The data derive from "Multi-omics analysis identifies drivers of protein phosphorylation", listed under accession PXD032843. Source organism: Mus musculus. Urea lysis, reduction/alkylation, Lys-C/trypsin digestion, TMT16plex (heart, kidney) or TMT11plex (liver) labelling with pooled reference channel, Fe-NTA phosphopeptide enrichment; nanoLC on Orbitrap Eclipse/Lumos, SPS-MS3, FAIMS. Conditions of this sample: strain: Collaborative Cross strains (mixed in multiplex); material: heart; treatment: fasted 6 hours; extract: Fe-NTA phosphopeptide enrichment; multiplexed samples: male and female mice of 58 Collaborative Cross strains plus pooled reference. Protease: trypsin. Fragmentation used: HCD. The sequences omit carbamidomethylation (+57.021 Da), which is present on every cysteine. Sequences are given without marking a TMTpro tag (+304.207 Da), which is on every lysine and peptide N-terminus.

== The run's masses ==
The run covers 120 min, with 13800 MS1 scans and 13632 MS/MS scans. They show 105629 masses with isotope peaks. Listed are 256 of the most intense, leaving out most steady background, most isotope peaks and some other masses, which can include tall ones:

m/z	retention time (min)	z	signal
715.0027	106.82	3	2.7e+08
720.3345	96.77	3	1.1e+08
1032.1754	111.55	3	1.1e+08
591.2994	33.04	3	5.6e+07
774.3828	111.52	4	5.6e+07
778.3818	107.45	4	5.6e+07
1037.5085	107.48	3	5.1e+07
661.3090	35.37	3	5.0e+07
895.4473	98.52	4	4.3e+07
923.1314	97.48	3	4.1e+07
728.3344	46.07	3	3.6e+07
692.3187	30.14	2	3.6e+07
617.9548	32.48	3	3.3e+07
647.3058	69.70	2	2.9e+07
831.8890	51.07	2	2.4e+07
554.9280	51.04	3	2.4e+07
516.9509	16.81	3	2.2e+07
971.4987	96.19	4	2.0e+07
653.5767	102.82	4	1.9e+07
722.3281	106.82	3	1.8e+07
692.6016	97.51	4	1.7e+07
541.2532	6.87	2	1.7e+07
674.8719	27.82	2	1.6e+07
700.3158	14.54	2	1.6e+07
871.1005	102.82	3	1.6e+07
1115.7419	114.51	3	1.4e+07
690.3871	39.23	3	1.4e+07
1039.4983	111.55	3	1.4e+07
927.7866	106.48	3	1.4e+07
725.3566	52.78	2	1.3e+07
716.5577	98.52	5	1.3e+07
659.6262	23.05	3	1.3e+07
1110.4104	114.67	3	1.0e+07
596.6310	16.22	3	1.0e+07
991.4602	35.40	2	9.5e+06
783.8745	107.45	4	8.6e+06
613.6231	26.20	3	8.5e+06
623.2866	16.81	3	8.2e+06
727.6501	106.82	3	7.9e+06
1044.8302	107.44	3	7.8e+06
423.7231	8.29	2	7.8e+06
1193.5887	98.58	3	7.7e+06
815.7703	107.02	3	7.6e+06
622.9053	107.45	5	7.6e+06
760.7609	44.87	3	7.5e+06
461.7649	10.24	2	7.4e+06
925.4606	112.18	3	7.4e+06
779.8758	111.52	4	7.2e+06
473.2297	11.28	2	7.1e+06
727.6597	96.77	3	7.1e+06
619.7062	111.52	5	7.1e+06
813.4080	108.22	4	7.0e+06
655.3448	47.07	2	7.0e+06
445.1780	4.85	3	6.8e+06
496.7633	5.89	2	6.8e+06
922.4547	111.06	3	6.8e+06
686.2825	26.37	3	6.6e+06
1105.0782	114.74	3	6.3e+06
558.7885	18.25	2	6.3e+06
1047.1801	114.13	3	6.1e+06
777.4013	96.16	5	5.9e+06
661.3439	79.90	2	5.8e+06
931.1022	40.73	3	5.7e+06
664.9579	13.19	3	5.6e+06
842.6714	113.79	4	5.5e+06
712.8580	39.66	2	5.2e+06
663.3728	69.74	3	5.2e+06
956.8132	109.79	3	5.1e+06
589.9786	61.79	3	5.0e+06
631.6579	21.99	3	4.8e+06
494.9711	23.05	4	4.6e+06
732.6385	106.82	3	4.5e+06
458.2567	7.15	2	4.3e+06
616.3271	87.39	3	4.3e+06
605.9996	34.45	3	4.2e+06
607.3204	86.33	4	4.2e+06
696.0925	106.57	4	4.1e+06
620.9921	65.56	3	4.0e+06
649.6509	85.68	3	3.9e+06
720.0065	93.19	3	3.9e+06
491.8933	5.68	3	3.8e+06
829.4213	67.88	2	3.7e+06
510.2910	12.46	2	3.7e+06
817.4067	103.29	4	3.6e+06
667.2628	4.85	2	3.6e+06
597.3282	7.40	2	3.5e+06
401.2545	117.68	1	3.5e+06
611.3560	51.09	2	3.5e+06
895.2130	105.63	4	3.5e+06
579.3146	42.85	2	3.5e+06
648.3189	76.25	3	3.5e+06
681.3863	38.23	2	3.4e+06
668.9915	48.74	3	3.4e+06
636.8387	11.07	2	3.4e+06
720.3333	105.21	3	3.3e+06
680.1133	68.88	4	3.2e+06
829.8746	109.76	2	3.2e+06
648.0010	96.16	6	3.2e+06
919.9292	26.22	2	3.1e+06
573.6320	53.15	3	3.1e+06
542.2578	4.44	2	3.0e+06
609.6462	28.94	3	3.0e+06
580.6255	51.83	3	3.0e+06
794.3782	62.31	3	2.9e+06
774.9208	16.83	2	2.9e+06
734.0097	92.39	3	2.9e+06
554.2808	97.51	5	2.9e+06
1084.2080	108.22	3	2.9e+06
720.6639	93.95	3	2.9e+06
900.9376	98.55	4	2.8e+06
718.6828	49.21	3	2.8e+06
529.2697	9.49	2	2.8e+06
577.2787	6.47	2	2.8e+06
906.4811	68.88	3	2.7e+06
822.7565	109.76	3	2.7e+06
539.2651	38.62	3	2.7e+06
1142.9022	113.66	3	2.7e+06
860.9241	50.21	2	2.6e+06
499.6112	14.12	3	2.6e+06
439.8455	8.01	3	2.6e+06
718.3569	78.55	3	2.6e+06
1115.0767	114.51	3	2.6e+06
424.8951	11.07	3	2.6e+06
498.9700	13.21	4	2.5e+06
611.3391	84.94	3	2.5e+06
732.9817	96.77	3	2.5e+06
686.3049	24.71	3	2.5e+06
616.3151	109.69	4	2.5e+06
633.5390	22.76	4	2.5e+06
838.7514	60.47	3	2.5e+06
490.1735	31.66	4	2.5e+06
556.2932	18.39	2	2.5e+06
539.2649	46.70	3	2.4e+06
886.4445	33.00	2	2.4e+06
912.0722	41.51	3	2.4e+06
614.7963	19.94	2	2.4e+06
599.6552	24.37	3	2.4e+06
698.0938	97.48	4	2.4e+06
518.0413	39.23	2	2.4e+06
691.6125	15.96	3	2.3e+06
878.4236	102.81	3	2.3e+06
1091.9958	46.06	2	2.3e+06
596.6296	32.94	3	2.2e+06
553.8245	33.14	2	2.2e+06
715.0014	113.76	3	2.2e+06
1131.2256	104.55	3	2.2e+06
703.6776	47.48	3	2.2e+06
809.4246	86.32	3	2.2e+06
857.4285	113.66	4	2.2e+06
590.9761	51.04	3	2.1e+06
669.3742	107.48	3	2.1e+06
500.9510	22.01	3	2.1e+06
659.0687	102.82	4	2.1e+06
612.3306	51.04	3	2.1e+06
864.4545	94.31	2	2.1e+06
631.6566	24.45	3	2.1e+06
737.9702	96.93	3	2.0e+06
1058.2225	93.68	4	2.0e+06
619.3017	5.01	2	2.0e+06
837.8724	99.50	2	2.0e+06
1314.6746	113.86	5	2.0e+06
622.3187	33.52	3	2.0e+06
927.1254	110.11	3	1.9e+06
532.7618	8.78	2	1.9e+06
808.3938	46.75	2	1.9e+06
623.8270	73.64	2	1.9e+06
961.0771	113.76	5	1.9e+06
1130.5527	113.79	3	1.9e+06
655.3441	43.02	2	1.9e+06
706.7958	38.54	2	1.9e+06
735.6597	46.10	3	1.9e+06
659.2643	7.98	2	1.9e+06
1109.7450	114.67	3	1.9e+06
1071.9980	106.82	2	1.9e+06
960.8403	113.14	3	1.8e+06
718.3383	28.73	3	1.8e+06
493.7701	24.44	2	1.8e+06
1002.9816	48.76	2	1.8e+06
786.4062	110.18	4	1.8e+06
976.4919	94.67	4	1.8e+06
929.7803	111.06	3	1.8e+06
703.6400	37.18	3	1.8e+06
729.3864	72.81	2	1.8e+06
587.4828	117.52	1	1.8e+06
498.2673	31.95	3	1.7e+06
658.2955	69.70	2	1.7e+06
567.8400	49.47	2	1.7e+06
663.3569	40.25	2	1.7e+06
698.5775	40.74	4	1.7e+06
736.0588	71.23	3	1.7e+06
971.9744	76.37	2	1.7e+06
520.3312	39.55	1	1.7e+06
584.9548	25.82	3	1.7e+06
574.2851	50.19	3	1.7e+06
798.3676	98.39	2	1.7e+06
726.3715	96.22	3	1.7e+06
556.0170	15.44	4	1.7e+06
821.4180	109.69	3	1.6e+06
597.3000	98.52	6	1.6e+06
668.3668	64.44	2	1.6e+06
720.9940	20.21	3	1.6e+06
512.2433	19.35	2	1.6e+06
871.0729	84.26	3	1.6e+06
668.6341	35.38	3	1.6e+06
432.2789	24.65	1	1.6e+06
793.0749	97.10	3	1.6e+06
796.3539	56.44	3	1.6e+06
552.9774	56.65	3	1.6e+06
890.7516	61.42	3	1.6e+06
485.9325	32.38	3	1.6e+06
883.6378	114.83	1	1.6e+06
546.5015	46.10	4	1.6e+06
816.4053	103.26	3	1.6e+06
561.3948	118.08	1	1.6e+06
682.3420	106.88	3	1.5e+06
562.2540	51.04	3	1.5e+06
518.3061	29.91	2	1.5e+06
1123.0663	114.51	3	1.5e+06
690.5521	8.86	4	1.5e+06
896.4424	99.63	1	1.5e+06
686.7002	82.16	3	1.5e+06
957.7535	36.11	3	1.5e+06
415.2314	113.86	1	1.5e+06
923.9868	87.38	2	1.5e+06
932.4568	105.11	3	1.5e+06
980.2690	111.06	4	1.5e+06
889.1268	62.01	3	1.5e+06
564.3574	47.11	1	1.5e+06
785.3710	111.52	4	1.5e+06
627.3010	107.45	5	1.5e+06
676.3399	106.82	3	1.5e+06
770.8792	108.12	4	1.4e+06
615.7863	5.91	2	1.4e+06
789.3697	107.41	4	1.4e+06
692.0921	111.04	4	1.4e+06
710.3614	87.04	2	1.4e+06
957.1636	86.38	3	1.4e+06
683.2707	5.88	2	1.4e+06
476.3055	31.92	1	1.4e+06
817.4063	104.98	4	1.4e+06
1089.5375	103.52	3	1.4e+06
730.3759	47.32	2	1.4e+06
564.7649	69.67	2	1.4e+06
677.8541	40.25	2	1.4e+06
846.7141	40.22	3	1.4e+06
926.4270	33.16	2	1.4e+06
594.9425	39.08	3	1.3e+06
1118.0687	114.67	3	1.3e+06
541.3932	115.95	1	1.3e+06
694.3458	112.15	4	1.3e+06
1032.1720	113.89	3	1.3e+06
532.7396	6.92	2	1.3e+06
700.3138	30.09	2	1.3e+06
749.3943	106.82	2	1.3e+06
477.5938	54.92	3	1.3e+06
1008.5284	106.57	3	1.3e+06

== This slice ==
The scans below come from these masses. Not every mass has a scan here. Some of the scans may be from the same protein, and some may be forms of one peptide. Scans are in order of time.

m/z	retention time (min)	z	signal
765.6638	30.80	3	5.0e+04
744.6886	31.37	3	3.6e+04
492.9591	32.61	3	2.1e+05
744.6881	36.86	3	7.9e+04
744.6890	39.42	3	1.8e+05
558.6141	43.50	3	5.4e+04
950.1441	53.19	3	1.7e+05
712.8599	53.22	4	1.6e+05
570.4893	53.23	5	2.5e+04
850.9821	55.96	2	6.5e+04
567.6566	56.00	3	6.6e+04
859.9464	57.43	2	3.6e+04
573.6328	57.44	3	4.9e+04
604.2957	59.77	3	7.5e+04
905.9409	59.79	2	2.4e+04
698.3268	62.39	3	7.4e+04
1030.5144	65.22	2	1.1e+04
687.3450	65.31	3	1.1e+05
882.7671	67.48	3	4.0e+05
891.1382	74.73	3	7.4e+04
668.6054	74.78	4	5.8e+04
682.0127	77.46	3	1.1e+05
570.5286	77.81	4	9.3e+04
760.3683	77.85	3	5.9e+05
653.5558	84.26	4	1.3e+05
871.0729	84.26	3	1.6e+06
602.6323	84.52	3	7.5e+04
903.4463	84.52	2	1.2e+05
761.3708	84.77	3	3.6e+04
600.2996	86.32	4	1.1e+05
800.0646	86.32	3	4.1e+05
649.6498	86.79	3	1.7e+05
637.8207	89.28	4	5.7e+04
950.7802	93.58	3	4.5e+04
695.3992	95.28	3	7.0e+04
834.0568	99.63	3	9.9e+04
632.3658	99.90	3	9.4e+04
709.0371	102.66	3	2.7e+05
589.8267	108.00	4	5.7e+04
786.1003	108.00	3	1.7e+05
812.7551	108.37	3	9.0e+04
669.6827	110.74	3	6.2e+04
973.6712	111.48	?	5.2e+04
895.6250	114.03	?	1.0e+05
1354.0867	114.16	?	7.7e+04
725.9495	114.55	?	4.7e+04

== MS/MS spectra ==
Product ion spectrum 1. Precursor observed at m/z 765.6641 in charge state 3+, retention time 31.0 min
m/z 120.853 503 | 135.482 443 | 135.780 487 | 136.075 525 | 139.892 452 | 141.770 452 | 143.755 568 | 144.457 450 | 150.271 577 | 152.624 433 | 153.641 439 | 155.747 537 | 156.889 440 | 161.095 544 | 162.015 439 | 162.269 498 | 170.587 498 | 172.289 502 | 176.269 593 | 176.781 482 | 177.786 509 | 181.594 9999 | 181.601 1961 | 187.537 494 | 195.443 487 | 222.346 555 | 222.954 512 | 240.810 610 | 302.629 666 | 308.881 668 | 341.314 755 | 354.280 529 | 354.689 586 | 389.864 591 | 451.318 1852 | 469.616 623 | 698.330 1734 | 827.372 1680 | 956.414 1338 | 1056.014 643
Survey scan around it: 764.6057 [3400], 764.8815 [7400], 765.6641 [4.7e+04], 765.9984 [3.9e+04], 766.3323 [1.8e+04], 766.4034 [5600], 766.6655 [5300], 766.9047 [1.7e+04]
Peptide call: DYDEEEQGYDS(ph)EK (confidence 50%) / DYDEEEQGY(ph)DSEK (confidence 35%)
These differ only in where the modification sits.
Fragment assignments for the leading candidate: 451.32 -> y1, 698.33 -> b3, 827.37 -> b4, 956.41 -> b5, 136.08 -> immonium Y

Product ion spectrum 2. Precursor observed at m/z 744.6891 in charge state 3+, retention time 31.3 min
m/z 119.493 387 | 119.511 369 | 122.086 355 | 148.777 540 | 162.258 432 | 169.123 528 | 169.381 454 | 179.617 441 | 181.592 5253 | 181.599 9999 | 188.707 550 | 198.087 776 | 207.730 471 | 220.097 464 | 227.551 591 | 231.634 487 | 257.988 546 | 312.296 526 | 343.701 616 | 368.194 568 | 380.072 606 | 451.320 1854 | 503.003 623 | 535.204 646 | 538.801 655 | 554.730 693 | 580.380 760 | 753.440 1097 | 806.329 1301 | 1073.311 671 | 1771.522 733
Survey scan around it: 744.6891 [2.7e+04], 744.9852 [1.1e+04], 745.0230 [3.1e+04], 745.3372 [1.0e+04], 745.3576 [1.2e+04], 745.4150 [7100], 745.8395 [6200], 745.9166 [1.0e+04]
Peptide call: Y(ph)EESQSELESSQK (confidence 85%)
Fragment assignments: 451.32 -> y1, 753.44 -> y4, 806.33 -> b3

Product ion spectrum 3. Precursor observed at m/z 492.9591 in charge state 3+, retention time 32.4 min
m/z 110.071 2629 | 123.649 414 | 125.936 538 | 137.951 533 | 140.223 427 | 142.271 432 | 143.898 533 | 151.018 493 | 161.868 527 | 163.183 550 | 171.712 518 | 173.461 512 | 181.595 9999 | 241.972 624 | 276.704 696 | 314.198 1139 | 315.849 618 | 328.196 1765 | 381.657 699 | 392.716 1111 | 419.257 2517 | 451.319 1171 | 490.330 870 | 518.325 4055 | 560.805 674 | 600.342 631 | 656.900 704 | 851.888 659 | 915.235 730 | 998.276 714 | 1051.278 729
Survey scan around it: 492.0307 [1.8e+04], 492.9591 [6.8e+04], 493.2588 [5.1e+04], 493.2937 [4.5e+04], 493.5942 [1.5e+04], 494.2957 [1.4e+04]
Peptide call: NVHELEK (confidence 75%)
Fragment assignments: 451.32 -> y1, 419.26 -> b1, 518.33 -> b2, 328.20 -> b3^2, 392.72 -> b4^2, 490.33 -> a2, 110.07 -> immonium H

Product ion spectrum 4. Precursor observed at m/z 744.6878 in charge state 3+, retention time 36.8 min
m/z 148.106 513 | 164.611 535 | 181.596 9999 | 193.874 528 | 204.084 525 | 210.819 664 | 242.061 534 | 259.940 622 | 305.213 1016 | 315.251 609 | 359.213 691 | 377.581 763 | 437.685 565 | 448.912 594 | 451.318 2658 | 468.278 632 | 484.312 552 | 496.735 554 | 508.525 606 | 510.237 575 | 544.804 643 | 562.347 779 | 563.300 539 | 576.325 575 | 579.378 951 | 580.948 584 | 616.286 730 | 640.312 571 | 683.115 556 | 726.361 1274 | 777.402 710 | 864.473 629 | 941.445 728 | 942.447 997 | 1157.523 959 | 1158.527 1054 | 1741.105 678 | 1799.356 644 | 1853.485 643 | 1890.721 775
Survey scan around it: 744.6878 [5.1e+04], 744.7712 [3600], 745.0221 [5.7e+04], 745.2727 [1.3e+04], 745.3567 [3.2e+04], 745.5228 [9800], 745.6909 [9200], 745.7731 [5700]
Peptide call: YEESQSELES(ph)SQK (confidence 55%) / YEESQSELESS(ph)QK (confidence 45%)
These differ only in where the modification sits.
Fragment assignments for the leading candidate: 451.32 -> y1, 579.38 -> y2, 468.28 -> b1, 726.36 -> b3, 941.45 -> b5, 1157.52 -> b7, 562.35 -> y2-NH3, 864.47 -> y5-H3PO4, 305.21 -> whole tag, 1158.53 -> b7 M+1

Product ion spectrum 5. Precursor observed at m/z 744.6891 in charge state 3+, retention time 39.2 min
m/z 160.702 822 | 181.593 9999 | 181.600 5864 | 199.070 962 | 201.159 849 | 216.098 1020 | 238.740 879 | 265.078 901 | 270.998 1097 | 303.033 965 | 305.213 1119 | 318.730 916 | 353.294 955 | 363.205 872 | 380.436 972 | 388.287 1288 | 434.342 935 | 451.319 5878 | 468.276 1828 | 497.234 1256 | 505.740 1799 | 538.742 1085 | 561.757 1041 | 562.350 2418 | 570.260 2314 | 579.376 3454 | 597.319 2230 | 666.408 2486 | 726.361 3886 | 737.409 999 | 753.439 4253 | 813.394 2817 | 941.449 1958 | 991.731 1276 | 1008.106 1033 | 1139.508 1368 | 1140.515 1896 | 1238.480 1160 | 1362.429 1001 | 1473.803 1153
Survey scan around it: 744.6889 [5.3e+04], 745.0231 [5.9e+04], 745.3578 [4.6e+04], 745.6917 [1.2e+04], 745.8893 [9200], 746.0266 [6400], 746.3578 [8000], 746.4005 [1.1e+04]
Peptide call: YEESQS(ph)ELESSQK (confidence 99%)
Fragment assignments: 451.32 -> y1, 579.38 -> y2, 666.41 -> y3, 753.44 -> y4, 468.28 -> b1, 597.32 -> b2, 726.36 -> b3, 813.39 -> b4, 941.45 -> b5, 562.35 -> y2-NH3, 1139.51 -> b7-H3PO4, 216.10 -> int SQ, 305.21 -> whole tag, 1140.52 -> b7-H3PO4 M+1

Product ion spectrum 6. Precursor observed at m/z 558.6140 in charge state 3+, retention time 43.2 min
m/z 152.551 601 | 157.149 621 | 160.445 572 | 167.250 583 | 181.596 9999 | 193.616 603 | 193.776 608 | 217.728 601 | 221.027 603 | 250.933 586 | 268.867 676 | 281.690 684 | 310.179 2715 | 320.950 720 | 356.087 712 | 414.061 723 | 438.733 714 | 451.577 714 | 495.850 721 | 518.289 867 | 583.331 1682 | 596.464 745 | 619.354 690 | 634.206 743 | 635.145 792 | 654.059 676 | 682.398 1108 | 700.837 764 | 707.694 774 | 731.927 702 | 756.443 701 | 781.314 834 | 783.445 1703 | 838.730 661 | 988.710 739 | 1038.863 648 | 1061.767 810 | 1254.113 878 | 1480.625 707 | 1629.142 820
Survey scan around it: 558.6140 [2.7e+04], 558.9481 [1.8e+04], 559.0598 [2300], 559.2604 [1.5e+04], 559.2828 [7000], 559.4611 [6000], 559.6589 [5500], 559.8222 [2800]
Peptide call: GSS(ph)FQTVSALHR (confidence 50%) / GS(ph)SFQTVSALHR (confidence 35%)
These differ only in where the modification sits.
Fragment assignments for the leading candidate: 583.33 -> y5, 682.40 -> y6, 783.45 -> y7, 518.29 -> b3-H3PO4

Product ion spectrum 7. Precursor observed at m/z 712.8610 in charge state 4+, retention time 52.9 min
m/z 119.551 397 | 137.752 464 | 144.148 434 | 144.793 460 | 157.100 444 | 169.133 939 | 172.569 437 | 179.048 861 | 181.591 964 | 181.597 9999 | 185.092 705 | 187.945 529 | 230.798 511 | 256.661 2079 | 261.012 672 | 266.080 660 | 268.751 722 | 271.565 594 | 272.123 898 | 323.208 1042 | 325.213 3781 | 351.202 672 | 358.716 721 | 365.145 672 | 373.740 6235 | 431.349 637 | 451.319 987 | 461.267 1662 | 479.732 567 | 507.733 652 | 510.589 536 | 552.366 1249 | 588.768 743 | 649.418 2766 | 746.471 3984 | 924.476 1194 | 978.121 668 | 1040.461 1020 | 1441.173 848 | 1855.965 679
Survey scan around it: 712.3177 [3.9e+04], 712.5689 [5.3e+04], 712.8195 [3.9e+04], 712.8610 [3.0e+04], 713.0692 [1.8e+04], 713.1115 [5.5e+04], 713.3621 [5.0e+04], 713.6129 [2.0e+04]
Peptide call: SS(ph)PPATDPGPVPSSPSQEPPTK (confidence 75%) / S(ph)SPPATDPGPVPSSPSQEPPTK (confidence 10%)
These differ only in where the modification sits.
Fragment assignments for the leading candidate: 451.32 -> y1, 552.37 -> y2, 649.42 -> y3, 325.21 -> y3^2, 746.47 -> y4, 373.74 -> y4^2, 1040.46 -> b7, 461.27 -> b2-H3PO4, 185.09 -> int PS, 272.12 -> int PSS, 351.20 -> int PGPV

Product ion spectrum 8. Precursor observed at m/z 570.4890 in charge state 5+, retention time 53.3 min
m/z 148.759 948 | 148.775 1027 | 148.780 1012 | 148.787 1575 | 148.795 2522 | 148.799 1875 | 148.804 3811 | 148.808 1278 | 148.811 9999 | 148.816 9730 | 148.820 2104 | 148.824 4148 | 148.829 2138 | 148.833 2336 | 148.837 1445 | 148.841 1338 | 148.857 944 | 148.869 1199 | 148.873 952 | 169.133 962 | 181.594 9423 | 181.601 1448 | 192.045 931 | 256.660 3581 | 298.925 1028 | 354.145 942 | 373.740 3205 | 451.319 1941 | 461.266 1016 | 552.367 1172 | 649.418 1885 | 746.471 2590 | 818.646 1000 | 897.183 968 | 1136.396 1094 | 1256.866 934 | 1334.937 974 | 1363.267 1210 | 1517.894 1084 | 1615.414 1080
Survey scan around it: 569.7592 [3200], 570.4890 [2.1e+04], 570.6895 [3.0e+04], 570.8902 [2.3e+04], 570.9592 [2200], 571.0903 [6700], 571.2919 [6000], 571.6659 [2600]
Peptide call: SS(ph)PPATDPGPVPSSPSQEPPTK (confidence 50%)
Fragment assignments: 451.32 -> y1, 552.37 -> y2, 649.42 -> y3, 746.47 -> y4, 373.74 -> y4^2, 461.27 -> b2-H3PO4

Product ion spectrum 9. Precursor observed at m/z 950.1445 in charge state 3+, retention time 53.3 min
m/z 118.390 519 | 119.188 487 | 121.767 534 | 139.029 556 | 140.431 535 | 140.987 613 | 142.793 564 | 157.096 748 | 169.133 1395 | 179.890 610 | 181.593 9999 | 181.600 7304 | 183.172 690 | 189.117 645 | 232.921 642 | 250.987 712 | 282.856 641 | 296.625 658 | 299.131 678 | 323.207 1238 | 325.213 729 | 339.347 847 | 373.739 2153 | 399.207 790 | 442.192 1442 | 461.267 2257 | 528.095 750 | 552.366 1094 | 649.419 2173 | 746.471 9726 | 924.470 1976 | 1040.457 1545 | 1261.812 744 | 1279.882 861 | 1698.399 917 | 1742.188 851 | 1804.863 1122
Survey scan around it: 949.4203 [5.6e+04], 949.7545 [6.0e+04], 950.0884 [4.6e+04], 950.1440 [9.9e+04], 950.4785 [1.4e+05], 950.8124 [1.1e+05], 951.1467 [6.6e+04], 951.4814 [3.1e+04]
Peptide call: SS(ph)PPATDPGPVPSSPSQEPPTK (confidence 50%) / S(ph)SPPATDPGPVPSSPSQEPPTK (confidence 10%)
These differ only in where the modification sits.
Fragment assignments for the leading candidate: 552.37 -> y2, 649.42 -> y3, 325.21 -> y3^2, 746.47 -> y4, 373.74 -> y4^2, 1040.46 -> b7, 461.27 -> b2-H3PO4, 442.19 -> int PSQE

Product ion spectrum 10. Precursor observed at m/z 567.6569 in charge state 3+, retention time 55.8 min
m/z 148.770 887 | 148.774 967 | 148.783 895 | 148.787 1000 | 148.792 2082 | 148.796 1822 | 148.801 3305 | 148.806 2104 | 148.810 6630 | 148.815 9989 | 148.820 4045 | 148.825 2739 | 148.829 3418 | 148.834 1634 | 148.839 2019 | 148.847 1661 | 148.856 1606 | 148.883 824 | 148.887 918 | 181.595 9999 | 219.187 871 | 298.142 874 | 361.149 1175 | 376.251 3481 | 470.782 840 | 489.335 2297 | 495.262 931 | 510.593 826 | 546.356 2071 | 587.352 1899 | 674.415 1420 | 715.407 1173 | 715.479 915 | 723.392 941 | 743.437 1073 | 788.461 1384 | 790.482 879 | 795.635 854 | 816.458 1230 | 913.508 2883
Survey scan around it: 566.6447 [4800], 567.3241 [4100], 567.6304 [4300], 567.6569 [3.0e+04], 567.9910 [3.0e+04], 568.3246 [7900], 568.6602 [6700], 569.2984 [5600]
Peptide call: ALGQNPTQAEVLR (confidence 99%)
Fragment assignments: 587.35 -> y5, 715.41 -> y6, 816.46 -> y7, 913.51 -> y8, 376.25 -> b1, 489.34 -> b2, 546.36 -> b3, 674.42 -> b4, 788.46 -> b5

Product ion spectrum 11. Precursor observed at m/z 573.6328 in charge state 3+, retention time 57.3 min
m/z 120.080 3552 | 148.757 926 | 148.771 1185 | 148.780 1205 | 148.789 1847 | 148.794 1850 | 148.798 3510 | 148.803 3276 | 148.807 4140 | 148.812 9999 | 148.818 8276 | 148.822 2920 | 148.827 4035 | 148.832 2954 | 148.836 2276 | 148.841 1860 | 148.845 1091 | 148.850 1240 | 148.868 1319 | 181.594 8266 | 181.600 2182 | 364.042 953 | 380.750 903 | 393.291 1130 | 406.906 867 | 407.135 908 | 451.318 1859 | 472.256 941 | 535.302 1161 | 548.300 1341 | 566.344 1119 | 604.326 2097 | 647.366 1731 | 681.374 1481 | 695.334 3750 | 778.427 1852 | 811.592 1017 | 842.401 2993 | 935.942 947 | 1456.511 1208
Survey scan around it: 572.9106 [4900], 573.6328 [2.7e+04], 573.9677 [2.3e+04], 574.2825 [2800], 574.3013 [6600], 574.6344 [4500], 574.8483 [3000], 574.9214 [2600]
Peptide call: TECFVPDDK (confidence 99%)
Fragment assignments: 451.32 -> y1, 566.34 -> y2, 681.37 -> y3, 778.43 -> y4, 535.30 -> b2, 695.33 -> b3, 842.40 -> b4, 120.08 -> immonium F

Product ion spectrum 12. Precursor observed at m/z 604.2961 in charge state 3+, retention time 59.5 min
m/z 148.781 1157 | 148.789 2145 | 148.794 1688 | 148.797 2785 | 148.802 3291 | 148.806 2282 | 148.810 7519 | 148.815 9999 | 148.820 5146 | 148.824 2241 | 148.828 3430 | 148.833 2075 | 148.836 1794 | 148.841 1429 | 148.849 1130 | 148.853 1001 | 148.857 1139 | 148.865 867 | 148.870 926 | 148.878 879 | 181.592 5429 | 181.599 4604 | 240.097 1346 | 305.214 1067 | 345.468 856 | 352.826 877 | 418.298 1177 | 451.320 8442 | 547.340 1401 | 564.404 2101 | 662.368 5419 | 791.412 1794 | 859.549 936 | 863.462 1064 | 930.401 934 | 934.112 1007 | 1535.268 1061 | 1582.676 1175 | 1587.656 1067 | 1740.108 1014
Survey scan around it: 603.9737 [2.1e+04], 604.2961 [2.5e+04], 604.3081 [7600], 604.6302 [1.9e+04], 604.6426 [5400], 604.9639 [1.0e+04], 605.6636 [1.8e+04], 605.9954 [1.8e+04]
Peptide call: LEDECS(ph)ELK (confidence 99%)
Fragment assignments: 451.32 -> y1, 564.40 -> y2, 418.30 -> b1, 547.34 -> b2, 662.37 -> b3, 791.41 -> b4, 305.21 -> whole tag

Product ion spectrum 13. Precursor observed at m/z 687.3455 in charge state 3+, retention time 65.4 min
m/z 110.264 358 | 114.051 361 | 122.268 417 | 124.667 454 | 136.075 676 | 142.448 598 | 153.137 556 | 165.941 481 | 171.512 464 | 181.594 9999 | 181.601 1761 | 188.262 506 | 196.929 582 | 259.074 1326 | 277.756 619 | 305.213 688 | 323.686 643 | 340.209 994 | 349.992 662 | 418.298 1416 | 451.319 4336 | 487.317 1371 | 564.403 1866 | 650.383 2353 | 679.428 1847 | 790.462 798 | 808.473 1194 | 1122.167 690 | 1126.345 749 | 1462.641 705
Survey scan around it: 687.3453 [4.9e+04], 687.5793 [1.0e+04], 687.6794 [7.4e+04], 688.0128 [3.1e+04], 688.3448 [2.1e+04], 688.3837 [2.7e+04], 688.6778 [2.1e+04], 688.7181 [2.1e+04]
Peptide call: LS(ph)YTQQM(ox)EDLK (confidence 95%)
Fragment assignments: 451.32 -> y1, 564.40 -> y2, 679.43 -> y3, 808.47 -> y4, 418.30 -> b1, 790.46 -> y4-H2O, 487.32 -> b2-H3PO4, 650.38 -> b3-H3PO4, 136.08 -> immonium Y, 305.21 -> whole tag

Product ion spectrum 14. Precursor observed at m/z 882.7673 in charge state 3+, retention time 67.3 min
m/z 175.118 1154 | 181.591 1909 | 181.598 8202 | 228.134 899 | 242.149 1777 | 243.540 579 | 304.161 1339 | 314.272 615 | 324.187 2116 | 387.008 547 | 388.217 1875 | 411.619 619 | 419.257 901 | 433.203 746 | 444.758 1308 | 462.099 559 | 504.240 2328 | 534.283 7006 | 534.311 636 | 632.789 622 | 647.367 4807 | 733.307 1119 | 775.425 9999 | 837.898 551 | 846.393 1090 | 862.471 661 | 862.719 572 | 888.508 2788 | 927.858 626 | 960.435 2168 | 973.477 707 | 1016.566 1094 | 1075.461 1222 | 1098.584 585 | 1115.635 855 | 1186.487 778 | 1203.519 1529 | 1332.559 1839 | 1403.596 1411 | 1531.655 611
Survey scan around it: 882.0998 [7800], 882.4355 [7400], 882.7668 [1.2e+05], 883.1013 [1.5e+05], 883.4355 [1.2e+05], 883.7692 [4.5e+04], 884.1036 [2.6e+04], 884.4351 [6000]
Peptide call: NDLQLQVQAEQDNLNDAEER (confidence 99%)
Fragment assignments: 175.12 -> y1, 304.16 -> y2, 433.20 -> y3, 504.24 -> y4, 733.31 -> y6, 846.39 -> y7, 960.44 -> y8, 1075.46 -> y9, 1203.52 -> y10, 1332.56 -> y11, 1403.60 -> y12, 1531.66 -> y13, 419.26 -> b1, 534.28 -> b2, 647.37 -> b3, 775.43 -> b4, 888.51 -> b5, 1016.57 -> b6, 1115.64 -> b7, 1186.49 -> y10-NH3, 228.13 -> int QV, 242.15 -> int LQ

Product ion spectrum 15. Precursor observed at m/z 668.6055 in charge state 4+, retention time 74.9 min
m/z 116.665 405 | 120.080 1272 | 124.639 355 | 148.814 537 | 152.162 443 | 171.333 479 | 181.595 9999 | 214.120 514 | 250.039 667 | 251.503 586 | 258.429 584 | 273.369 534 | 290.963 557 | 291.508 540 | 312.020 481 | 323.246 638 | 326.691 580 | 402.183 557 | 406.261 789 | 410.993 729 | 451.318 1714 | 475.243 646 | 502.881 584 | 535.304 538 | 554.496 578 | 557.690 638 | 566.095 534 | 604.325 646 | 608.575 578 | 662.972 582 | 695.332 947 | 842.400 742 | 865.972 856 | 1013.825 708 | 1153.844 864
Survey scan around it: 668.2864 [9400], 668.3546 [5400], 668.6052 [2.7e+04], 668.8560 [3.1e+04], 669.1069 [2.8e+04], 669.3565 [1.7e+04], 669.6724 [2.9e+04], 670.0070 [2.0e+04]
Relative to scan 11, the neutral mass is about 952.52 Da heavier. The peaks in common include that scan's b2, b3, b4 and y1.
Peptide call: TECFVPDDKEEYVK (confidence 90%)
Fragment assignments: 451.32 -> y1, 865.97 -> y9^2, 406.26 -> b1, 535.30 -> b2, 695.33 -> b3, 842.40 -> b4, 120.08 -> immonium F

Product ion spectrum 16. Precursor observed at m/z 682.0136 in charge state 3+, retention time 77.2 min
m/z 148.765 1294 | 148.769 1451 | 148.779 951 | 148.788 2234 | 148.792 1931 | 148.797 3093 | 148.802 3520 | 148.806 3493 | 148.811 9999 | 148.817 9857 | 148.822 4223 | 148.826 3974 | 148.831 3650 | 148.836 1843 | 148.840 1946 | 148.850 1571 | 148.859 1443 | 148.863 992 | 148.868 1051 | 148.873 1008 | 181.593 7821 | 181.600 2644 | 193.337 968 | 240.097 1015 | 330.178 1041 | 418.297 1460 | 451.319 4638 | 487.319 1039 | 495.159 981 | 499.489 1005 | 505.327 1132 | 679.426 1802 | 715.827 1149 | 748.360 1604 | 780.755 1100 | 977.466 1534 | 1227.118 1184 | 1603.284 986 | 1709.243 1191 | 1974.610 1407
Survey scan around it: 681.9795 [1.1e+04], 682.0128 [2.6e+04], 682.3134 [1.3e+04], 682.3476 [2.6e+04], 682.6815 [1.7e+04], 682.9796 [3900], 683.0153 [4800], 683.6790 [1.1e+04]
Against scan 13, the neutral mass is about 16.00 Da lighter. Recurring here: that scan's b1, y1 and y3.
Peptide call: LSY(ph)TQQMEDLK (confidence 90%)
Fragment assignments: 451.32 -> y1, 679.43 -> y3, 418.30 -> b1, 505.33 -> b2, 748.36 -> b3, 977.47 -> b5, 487.32 -> b2-H2O

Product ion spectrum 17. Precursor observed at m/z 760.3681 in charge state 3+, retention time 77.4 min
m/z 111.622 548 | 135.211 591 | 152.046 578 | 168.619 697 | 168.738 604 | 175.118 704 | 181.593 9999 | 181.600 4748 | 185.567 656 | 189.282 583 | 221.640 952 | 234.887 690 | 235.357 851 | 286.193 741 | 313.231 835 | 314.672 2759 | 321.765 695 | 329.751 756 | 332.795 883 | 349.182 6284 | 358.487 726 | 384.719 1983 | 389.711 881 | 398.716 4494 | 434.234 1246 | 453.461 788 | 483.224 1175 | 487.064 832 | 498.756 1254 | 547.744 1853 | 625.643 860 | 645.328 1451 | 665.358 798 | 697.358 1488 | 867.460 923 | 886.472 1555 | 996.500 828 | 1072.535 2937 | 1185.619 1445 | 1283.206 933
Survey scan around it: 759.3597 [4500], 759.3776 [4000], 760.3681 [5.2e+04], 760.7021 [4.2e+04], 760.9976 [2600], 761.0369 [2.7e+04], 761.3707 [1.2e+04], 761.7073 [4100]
Peptide call: HADS(ph)VAELGEQIDNLQR (confidence 99%)
Fragment assignments: 175.12 -> y1, 645.33 -> y5, 886.47 -> y7, 1072.54 -> y9, 1185.62 -> y10, 221.64 -> b1^2, 314.67 -> b3^2, 483.22 -> b6^2, 547.74 -> b7^2, 697.36 -> b4-H3PO4, 349.18 -> b4-H3PO4^2, 398.72 -> b5-H3PO4^2, 867.46 -> b6-H3PO4, 434.23 -> b6-H3PO4^2, 996.50 -> b7-H3PO4, 498.76 -> b7-H3PO4^2

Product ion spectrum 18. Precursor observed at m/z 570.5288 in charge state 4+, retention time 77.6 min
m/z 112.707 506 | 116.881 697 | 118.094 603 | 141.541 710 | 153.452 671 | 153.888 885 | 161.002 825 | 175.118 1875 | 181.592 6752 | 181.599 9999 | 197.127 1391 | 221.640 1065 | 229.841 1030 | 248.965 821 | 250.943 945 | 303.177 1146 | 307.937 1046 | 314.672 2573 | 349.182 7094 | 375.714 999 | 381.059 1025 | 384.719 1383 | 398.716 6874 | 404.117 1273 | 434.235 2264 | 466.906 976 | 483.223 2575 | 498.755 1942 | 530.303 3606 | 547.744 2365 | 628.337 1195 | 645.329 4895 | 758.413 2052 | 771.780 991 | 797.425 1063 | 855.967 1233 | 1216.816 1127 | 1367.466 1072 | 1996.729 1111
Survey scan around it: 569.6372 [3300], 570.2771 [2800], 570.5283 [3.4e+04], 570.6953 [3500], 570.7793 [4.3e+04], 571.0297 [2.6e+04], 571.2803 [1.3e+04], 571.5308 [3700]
Same neutral mass as scan 17, in a different charge state and at about the same time. The peaks in common include that scan's b1^2, b3^2, b6^2, b7^2, y1 and y5.
Peptide call: HADS(ph)VAELGEQIDNLQR (confidence 99%)
Fragment assignments: 175.12 -> y1, 303.18 -> y2, 530.30 -> y4, 645.33 -> y5, 758.41 -> y6, 221.64 -> b1^2, 628.34 -> b3, 314.67 -> b3^2, 483.22 -> b6^2, 547.74 -> b7^2, 349.18 -> b4-H3PO4^2, 398.72 -> b5-H3PO4^2, 434.24 -> b6-H3PO4^2, 498.76 -> b7-H3PO4^2

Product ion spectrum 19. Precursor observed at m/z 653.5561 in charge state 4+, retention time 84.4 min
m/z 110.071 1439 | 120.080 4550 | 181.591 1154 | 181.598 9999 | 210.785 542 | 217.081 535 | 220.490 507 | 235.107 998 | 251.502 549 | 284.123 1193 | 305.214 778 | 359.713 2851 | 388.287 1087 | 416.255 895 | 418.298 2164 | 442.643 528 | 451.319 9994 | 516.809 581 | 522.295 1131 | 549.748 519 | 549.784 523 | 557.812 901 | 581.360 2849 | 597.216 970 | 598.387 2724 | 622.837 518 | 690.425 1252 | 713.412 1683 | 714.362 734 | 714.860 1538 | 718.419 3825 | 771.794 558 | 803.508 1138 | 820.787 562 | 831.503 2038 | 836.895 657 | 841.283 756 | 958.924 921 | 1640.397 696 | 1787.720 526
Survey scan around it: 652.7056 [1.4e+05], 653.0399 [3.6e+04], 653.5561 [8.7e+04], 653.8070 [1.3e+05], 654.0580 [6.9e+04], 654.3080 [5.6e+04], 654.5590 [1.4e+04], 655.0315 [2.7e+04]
Peptide call: IYHLPDAES(ph)DEDEDFK (confidence 99%)
Fragment assignments: 451.32 -> y1, 598.39 -> y2, 713.41 -> y3, 418.30 -> b1, 581.36 -> b2, 718.42 -> b3, 359.71 -> b3^2, 831.50 -> b4, 416.26 -> b4^2, 522.30 -> b6^2, 557.81 -> b7^2, 714.36 -> b10-H3PO4^2, 690.43 -> a3, 803.51 -> a4, 284.12 -> int PDA, 110.07 -> immonium H, 120.08 -> immonium F, 305.21 -> whole tag

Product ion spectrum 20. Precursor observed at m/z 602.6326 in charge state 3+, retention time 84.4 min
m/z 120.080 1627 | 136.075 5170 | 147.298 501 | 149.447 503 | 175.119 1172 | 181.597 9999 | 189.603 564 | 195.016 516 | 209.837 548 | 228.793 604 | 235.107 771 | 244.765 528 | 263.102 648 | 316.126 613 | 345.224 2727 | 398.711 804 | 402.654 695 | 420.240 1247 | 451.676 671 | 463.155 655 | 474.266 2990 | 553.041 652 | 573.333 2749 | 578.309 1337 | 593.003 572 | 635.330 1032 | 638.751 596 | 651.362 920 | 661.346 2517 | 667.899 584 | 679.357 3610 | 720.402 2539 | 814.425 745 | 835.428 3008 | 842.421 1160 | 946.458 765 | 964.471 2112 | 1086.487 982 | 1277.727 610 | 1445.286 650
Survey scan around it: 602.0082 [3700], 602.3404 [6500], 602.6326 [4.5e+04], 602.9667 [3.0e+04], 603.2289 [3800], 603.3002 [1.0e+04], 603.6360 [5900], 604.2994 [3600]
Peptide call: DTGTYEDFVEGLR (confidence 99%)
Fragment assignments: 175.12 -> y1, 345.22 -> y3, 474.27 -> y4, 573.33 -> y5, 720.40 -> y6, 835.43 -> y7, 964.47 -> y8, 420.24 -> b1, 578.31 -> b3, 679.36 -> b4, 842.42 -> b5, 1086.49 -> b7, 946.46 -> y8-H2O, 661.35 -> b4-H2O, 651.36 -> a4, 814.43 -> a5, 235.11 -> int DF-CO, 263.10 -> int DF, 120.08 -> immonium F, 136.08 -> immonium Y

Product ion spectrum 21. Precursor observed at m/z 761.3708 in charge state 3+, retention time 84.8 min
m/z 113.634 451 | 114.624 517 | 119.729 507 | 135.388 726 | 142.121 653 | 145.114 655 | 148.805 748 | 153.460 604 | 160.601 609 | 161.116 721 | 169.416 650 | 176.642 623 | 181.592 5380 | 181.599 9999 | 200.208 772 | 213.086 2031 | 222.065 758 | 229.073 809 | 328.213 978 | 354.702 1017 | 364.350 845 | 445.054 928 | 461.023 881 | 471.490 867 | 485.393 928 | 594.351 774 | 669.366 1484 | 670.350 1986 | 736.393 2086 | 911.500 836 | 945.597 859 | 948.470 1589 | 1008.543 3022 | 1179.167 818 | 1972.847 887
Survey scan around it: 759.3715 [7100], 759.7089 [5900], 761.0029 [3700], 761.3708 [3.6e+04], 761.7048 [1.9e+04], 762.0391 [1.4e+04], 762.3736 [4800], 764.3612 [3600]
Peptide call: none found

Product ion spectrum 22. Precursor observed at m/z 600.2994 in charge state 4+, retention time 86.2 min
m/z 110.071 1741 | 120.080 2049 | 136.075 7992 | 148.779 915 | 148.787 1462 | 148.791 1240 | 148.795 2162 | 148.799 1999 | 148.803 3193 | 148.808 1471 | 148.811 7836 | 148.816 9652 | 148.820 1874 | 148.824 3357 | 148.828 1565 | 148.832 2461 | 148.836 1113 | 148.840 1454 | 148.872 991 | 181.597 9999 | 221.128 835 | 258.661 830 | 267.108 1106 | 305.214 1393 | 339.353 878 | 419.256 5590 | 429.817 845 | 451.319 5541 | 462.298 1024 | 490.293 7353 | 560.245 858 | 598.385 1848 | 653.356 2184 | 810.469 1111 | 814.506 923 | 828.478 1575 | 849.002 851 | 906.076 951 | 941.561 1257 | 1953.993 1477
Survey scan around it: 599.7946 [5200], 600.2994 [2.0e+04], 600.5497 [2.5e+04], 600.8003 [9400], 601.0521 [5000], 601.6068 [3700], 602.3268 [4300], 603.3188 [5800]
Peptide call: NAYEES(ph)LEHLETFK (confidence 98%)
Fragment assignments: 451.32 -> y1, 598.39 -> y2, 828.48 -> y4, 941.56 -> y5, 419.26 -> b1, 490.29 -> b2, 653.36 -> b3, 810.47 -> y4-H2O, 462.30 -> a2, 110.07 -> immonium H, 120.08 -> immonium F, 136.08 -> immonium Y, 305.21 -> whole tag

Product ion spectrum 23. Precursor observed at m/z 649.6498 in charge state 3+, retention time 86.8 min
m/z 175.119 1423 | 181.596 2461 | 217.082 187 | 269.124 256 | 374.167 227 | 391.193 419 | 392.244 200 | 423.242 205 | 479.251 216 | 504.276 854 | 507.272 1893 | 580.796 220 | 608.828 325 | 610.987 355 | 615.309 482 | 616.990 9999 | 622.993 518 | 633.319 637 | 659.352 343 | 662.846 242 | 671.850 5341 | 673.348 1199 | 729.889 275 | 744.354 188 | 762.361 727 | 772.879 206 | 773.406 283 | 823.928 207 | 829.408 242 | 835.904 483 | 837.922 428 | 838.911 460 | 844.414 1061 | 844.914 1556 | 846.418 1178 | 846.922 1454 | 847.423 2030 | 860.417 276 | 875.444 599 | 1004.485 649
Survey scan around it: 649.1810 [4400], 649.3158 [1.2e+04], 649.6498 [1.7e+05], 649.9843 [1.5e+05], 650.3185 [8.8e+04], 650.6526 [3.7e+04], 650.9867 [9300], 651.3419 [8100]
Peptide call: SDLS(ph)RELEEISER (confidence 99%)
Fragment assignments: 175.12 -> y1, 391.19 -> y3, 504.28 -> y4, 633.32 -> y5, 762.36 -> y6, 875.44 -> y7, 1004.49 -> y8, 580.80 -> y9^2, 392.24 -> b1, 507.27 -> b2, 374.17 -> y3-NH3, 615.31 -> y5-H2O, 744.35 -> y6-H2O, 671.85 -> y11-H3PO4^2, 423.24 -> b5-H3PO4^2, 608.83 -> b8-H3PO4^2, 673.35 -> b9-H3PO4^2, 729.89 -> b10-H3PO4^2, 773.41 -> b11-H3PO4^2, 837.92 -> b12-H3PO4^2, 616.99 -> p-H3PO4^3, 217.08 -> int SE

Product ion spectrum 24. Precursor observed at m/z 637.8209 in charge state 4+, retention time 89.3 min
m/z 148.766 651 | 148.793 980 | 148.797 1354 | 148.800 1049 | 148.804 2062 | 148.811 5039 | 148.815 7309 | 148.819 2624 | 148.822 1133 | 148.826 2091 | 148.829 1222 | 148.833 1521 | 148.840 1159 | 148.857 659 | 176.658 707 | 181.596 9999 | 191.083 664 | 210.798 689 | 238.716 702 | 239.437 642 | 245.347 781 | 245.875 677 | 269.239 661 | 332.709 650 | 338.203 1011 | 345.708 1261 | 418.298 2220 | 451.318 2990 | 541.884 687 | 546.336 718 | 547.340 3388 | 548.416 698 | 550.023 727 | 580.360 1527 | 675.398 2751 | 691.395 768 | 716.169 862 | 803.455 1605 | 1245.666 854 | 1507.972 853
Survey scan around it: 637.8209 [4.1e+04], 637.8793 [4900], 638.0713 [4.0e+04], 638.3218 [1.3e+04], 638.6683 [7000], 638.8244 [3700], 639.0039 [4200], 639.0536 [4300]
Peptide call: LEQQVDDLEGS(ph)LEQEK (confidence 90%)
Fragment assignments: 451.32 -> y1, 580.36 -> y2, 418.30 -> b1, 547.34 -> b2, 675.40 -> b3, 803.46 -> b4, 1245.67 -> b8, 691.40 -> y3-NH3, 345.71 -> y3-H2O^2

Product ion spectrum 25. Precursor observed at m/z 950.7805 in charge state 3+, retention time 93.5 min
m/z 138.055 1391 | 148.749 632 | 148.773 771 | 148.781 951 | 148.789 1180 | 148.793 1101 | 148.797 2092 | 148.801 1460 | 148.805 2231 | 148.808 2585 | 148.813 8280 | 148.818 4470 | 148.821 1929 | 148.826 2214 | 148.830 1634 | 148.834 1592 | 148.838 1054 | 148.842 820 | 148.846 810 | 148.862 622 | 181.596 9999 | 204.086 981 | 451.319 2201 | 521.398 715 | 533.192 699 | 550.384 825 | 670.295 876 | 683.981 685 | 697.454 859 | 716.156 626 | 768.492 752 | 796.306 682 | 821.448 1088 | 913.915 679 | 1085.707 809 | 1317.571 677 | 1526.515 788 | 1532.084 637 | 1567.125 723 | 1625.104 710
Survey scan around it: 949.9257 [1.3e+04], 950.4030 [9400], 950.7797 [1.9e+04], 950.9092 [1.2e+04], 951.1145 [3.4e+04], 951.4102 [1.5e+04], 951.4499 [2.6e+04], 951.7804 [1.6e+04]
Peptide call: LM(ox)AGQEDSNGCINY(ph)EAFVK (confidence 50%) / LM(ox)AGQEDS(ph)NGCINYEAFVK (confidence 35%)
These differ only in where the modification sits.
Fragment assignments for the leading candidate: 451.32 -> y1, 550.38 -> y2, 697.45 -> y3, 768.49 -> y4, 821.45 -> b5

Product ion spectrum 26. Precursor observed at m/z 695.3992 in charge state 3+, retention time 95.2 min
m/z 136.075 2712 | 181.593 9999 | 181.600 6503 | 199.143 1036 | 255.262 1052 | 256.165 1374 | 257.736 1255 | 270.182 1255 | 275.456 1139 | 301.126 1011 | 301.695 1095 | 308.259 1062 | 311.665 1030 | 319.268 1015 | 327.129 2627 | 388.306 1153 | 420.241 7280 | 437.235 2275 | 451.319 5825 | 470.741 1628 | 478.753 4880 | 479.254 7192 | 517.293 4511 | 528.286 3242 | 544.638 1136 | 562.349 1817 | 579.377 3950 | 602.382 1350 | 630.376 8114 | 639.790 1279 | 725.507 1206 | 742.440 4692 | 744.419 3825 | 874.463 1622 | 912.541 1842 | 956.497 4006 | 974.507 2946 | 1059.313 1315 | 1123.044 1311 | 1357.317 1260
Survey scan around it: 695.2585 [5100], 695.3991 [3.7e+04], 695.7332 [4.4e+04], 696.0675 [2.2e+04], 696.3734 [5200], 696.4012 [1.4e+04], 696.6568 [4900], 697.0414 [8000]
Peptide call: DPLNETVVGLYQK (confidence 99%)
Fragment assignments: 451.32 -> y1, 579.38 -> y2, 742.44 -> y3, 912.54 -> y5, 420.24 -> b1, 517.29 -> b2, 630.38 -> b3, 744.42 -> b4, 974.51 -> b6, 562.35 -> y2-NH3, 956.50 -> b6-H2O, 602.38 -> a3, 199.14 -> int VV, 256.17 -> int VVG, 270.18 -> int VGL, 136.08 -> immonium Y

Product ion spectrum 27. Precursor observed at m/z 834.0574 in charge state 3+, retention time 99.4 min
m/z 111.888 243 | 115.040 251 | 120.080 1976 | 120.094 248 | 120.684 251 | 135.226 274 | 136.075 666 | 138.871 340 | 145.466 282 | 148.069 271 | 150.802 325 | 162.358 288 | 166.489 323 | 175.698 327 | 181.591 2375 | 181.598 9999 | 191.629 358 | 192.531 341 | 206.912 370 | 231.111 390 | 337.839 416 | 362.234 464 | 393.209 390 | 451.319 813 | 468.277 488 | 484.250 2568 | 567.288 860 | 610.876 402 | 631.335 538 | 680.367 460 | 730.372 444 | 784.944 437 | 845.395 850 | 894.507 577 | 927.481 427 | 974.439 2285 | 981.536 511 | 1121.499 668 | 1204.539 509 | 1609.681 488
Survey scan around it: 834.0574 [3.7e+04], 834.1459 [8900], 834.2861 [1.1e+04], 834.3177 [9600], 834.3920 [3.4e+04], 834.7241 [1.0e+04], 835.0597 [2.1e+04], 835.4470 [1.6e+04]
Peptide call: YFDDEFTAQSITIT(ph)PPDR (confidence 99%)
Fragment assignments: 484.25 -> y4, 468.28 -> b1, 730.37 -> b3, 845.40 -> b4, 974.44 -> b5, 1121.50 -> b6, 567.29 -> y5-H3PO4, 680.37 -> y6-H3PO4, 894.51 -> y8-H3PO4, 981.54 -> y9-H3PO4, 1204.54 -> b7-H2O, 120.08 -> immonium F, 136.08 -> immonium Y

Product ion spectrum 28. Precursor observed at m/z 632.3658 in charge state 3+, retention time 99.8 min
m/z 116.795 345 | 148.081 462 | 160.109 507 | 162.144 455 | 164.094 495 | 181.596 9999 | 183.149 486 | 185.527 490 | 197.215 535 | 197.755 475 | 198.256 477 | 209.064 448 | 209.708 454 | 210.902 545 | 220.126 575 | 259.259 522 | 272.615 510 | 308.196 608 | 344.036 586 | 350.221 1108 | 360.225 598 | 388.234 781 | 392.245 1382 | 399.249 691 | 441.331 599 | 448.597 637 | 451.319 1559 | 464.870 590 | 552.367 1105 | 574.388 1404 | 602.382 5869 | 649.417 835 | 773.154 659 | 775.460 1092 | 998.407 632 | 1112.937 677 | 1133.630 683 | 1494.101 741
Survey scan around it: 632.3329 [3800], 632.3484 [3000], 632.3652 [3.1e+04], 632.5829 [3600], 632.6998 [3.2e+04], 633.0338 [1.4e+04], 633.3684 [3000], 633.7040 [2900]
Peptide call: SPLPPILGS(ph)PTK (confidence 99%)
Fragment assignments: 451.32 -> y1, 552.37 -> y2, 649.42 -> y3, 392.25 -> b1, 602.38 -> b3, 775.46 -> y5-H3PO4, 388.23 -> y5-H3PO4^2, 574.39 -> a3, 308.20 -> int PLP

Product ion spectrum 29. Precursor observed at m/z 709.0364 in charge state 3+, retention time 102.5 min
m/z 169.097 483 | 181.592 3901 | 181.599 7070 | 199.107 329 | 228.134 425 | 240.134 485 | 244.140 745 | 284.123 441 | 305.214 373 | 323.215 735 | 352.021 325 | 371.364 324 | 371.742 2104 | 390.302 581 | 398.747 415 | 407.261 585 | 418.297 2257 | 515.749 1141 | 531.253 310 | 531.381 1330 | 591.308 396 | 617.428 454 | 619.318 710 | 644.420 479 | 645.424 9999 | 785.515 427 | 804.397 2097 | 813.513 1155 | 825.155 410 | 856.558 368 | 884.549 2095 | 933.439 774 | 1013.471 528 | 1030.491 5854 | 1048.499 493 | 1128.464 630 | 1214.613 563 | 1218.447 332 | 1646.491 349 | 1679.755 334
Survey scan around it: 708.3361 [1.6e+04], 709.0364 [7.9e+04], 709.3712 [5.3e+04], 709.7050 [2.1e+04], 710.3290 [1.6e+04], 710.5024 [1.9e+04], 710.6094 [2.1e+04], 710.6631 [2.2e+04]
Peptide call: ILNPAAIPEGQFIDS(ph)R (confidence 99%)
Fragment assignments: 1128.46 -> y9, 418.30 -> b1, 531.38 -> b2, 645.42 -> b3, 813.51 -> b5, 884.55 -> b6, 244.14 -> y2-H3PO4, 619.32 -> y5-H3PO4, 804.40 -> y7-H3PO4, 933.44 -> y8-H3PO4, 1030.49 -> y9-H3PO4, 515.75 -> y9-H3PO4^2, 1214.61 -> y11-H3PO4, 390.30 -> a1, 617.43 -> a3, 785.52 -> a5, 856.56 -> a6, 169.10 -> int PA, 228.13 -> int LN, 240.13 -> int PAA, 284.12 -> int PEG, 305.21 -> whole tag

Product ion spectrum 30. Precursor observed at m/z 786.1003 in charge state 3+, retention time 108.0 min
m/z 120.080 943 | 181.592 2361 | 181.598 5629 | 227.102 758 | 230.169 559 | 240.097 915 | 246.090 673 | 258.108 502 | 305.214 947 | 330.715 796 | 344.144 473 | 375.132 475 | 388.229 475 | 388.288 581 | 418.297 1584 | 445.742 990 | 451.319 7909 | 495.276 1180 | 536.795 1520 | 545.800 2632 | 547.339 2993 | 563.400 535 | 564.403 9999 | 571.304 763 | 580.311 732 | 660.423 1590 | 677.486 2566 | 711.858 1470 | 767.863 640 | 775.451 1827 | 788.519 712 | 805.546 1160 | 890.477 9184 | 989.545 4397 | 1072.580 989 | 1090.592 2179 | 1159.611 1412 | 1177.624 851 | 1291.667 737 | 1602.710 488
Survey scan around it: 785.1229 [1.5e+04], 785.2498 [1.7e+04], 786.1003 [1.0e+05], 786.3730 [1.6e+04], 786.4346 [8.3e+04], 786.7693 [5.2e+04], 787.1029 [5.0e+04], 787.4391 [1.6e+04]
Peptide call: LELDDVTSNMEQIIK (confidence 99%)
Fragment assignments: 451.32 -> y1, 564.40 -> y2, 677.49 -> y3, 805.55 -> y4, 418.30 -> b1, 547.34 -> b2, 660.42 -> b3, 775.45 -> b4, 890.48 -> b5, 989.55 -> b6, 1090.59 -> b7, 1177.62 -> b8, 1291.67 -> b9, 788.52 -> y4-NH3, 1072.58 -> b7-H2O, 1159.61 -> b8-H2O, 240.10 -> int EQ-H2O, 246.09 -> int NM, 258.11 -> int EQ, 344.14 -> int LDD, 375.13 -> int NME, 305.21 -> whole tag

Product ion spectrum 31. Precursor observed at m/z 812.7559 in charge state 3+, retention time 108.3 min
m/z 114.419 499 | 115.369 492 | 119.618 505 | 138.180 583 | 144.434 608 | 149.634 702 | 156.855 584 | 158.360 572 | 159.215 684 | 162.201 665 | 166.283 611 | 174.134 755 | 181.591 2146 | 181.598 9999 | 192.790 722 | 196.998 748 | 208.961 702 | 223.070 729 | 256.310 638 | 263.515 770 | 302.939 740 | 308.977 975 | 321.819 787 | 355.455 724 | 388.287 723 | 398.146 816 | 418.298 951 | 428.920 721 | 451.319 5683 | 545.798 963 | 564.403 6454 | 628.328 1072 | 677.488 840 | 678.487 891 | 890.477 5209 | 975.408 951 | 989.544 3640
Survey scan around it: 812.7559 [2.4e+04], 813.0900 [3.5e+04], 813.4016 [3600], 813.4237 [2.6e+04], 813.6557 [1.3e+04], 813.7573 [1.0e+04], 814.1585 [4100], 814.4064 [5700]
Against scan 30, this peptide measures about 79.97 Da heavier. Recurring here: scan 30's b1, b5, b6, y1, y2 and y3.
Peptide call: LELDDVTS(ph)NMEQIIK (confidence 80%) / LELDDVT(ph)SNMEQIIK (confidence 5%)
These differ only in where the modification sits.
Fragment assignments for the leading candidate: 451.32 -> y1, 564.40 -> y2, 677.49 -> y3, 418.30 -> b1, 890.48 -> b5, 989.54 -> b6

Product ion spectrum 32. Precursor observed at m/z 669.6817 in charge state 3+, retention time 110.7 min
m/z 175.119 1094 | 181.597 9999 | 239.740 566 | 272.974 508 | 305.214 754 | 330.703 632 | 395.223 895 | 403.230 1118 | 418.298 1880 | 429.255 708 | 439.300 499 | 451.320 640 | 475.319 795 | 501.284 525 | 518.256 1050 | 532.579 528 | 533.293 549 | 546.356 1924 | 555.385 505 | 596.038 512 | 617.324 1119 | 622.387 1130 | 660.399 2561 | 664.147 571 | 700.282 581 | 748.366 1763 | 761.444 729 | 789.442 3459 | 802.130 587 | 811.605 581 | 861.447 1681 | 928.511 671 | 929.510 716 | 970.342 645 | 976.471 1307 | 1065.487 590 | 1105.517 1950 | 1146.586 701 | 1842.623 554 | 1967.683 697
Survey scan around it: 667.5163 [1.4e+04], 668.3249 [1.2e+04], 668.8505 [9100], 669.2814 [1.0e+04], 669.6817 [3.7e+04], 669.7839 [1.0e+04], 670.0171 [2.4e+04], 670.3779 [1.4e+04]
Peptide call: LQNEIEDLMVDVER (confidence 99%)
Fragment assignments: 175.12 -> y1, 403.23 -> y3, 518.26 -> y4, 617.32 -> y5, 748.37 -> y6, 861.45 -> y7, 976.47 -> y8, 1105.52 -> y9, 418.30 -> b1, 546.36 -> b2, 660.40 -> b3, 789.44 -> b4, 1146.59 -> b7, 761.44 -> a4, 305.21 -> whole tag

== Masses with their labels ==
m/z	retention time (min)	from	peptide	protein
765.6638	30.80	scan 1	DYDEEEQGYDS(ph)EK (site uncertain)	Srsf11
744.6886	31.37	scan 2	Y(ph)EESQSELESSQK	Myh6 (or a close relative)
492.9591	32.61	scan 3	NVHELEK (uncertain)	Myh6 (or a close relative), if the peptide is right
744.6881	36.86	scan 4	YEESQSELES(ph)SQK (site uncertain)	Myh6 (or a close relative)
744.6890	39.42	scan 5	YEESQS(ph)ELESSQK	Myh6 (or a close relative)
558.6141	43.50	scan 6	GSS(ph)FQTVSALHR (site uncertain)	Myh6 (or a close relative)
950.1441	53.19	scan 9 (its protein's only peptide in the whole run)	SS(ph)PPATDPGPVPSSPSQEPPTK (only a guess)	Ubxn1, if the peptide is right (rests on one peptide)
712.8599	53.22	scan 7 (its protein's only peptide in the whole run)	SS(ph)PPATDPGPVPSSPSQEPPTK (site uncertain)	Ubxn1 (rests on one peptide)
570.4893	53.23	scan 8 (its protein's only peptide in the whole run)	SS(ph)PPATDPGPVPSSPSQEPPTK (only a guess)	Ubxn1, if the peptide is right (rests on one peptide)
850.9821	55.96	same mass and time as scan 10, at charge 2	ALGQNPTQAEVLR	Myl3
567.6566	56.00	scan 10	ALGQNPTQAEVLR	Myl3
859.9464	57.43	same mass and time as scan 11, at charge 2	TECFVPDDK	Myh6
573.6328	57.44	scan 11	TECFVPDDK	Myh6
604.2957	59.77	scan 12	LEDECS(ph)ELK	Myh6 (or a close relative)
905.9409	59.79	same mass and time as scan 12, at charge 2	LEDECS(ph)ELK	Myh6 (or a close relative)
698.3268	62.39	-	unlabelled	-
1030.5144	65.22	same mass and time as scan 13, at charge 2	LS(ph)YTQQM(ox)EDLK	Myh6
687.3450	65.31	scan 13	LS(ph)YTQQM(ox)EDLK	Myh6
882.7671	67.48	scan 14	NDLQLQVQAEQDNLNDAEER	Myh6
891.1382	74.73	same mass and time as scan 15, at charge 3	TECFVPDDKEEYVK	Myh6
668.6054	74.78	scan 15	TECFVPDDKEEYVK	Myh6
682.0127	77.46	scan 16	LSY(ph)TQQMEDLK	Myh6
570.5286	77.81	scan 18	HADS(ph)VAELGEQIDNLQR	Myh6 (or a close relative)
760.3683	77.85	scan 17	HADS(ph)VAELGEQIDNLQR	Myh6 (or a close relative)
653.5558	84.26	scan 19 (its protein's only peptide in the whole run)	IYHLPDAES(ph)DEDEDFK	Septin2 (rests on one peptide)
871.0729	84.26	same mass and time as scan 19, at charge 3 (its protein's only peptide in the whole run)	IYHLPDAES(ph)DEDEDFK	Septin2 (rests on one peptide)
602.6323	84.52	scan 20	DTGTYEDFVEGLR	Myl3
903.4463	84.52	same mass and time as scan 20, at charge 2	DTGTYEDFVEGLR	Myl3
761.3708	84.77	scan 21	unlabelled	-
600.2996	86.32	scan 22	NAYEES(ph)LEHLETFK	Myh6 (or a close relative)
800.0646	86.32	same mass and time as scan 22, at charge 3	NAYEES(ph)LEHLETFK	Myh6 (or a close relative)
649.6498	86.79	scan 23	SDLS(ph)RELEEISER	Myh6 (or a close relative)
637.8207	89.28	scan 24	LEQQVDDLEGS(ph)LEQEK	Myh6 (or a close relative)
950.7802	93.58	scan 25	LM(ox)AGQEDSNGCINY(ph)EAFVK (site uncertain)	Myl3
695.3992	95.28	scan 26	DPLNETVVGLYQK	Myh6 (or a close relative)
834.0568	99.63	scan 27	YFDDEFTAQSITIT(ph)PPDR	Akt2
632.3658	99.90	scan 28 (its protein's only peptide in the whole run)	SPLPPILGS(ph)PTK	Ulk1 (rests on one peptide)
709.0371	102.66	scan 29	ILNPAAIPEGQFIDS(ph)R	Myh6 (or a close relative)
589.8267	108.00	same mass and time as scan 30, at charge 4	LELDDVTSNMEQIIK	Myh6 (or a close relative)
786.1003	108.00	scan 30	LELDDVTSNMEQIIK	Myh6 (or a close relative)
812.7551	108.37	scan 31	LELDDVTS(ph)NMEQIIK (site uncertain)	Myh6 (or a close relative)
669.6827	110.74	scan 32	LQNEIEDLMVDVER	Myh6 (or a close relative)
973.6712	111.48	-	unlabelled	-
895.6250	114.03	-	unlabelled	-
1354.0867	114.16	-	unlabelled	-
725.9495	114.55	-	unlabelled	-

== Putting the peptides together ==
- Scans 2, 4, 5, 6, 11, 12, 13, 14, 15, 16, 17, 18, 22, 23, 24, 26, 29, 30, 31 and 32: 15 peptides of Myosin-6 (Myh6, Q02566). These scans cover residues 35-48, 600-612, 643-654, 726-741, 887-906, 945-953, 1029-1044, 1139-1151, 1198-1214, 1228-1242, 1308-1318, 1423-1436, 1462-1474 and 1488-1501 of its 1938 residues. 11 of the peptides could also come from a close relative. Scan 3 may belong here too.
- Scans 10, 20 and 25: 3 peptides of Myosin light chain 3 (Myl3, P09542). These scans cover residues 91-103, 135-147 and 181-199 of its 204 residues.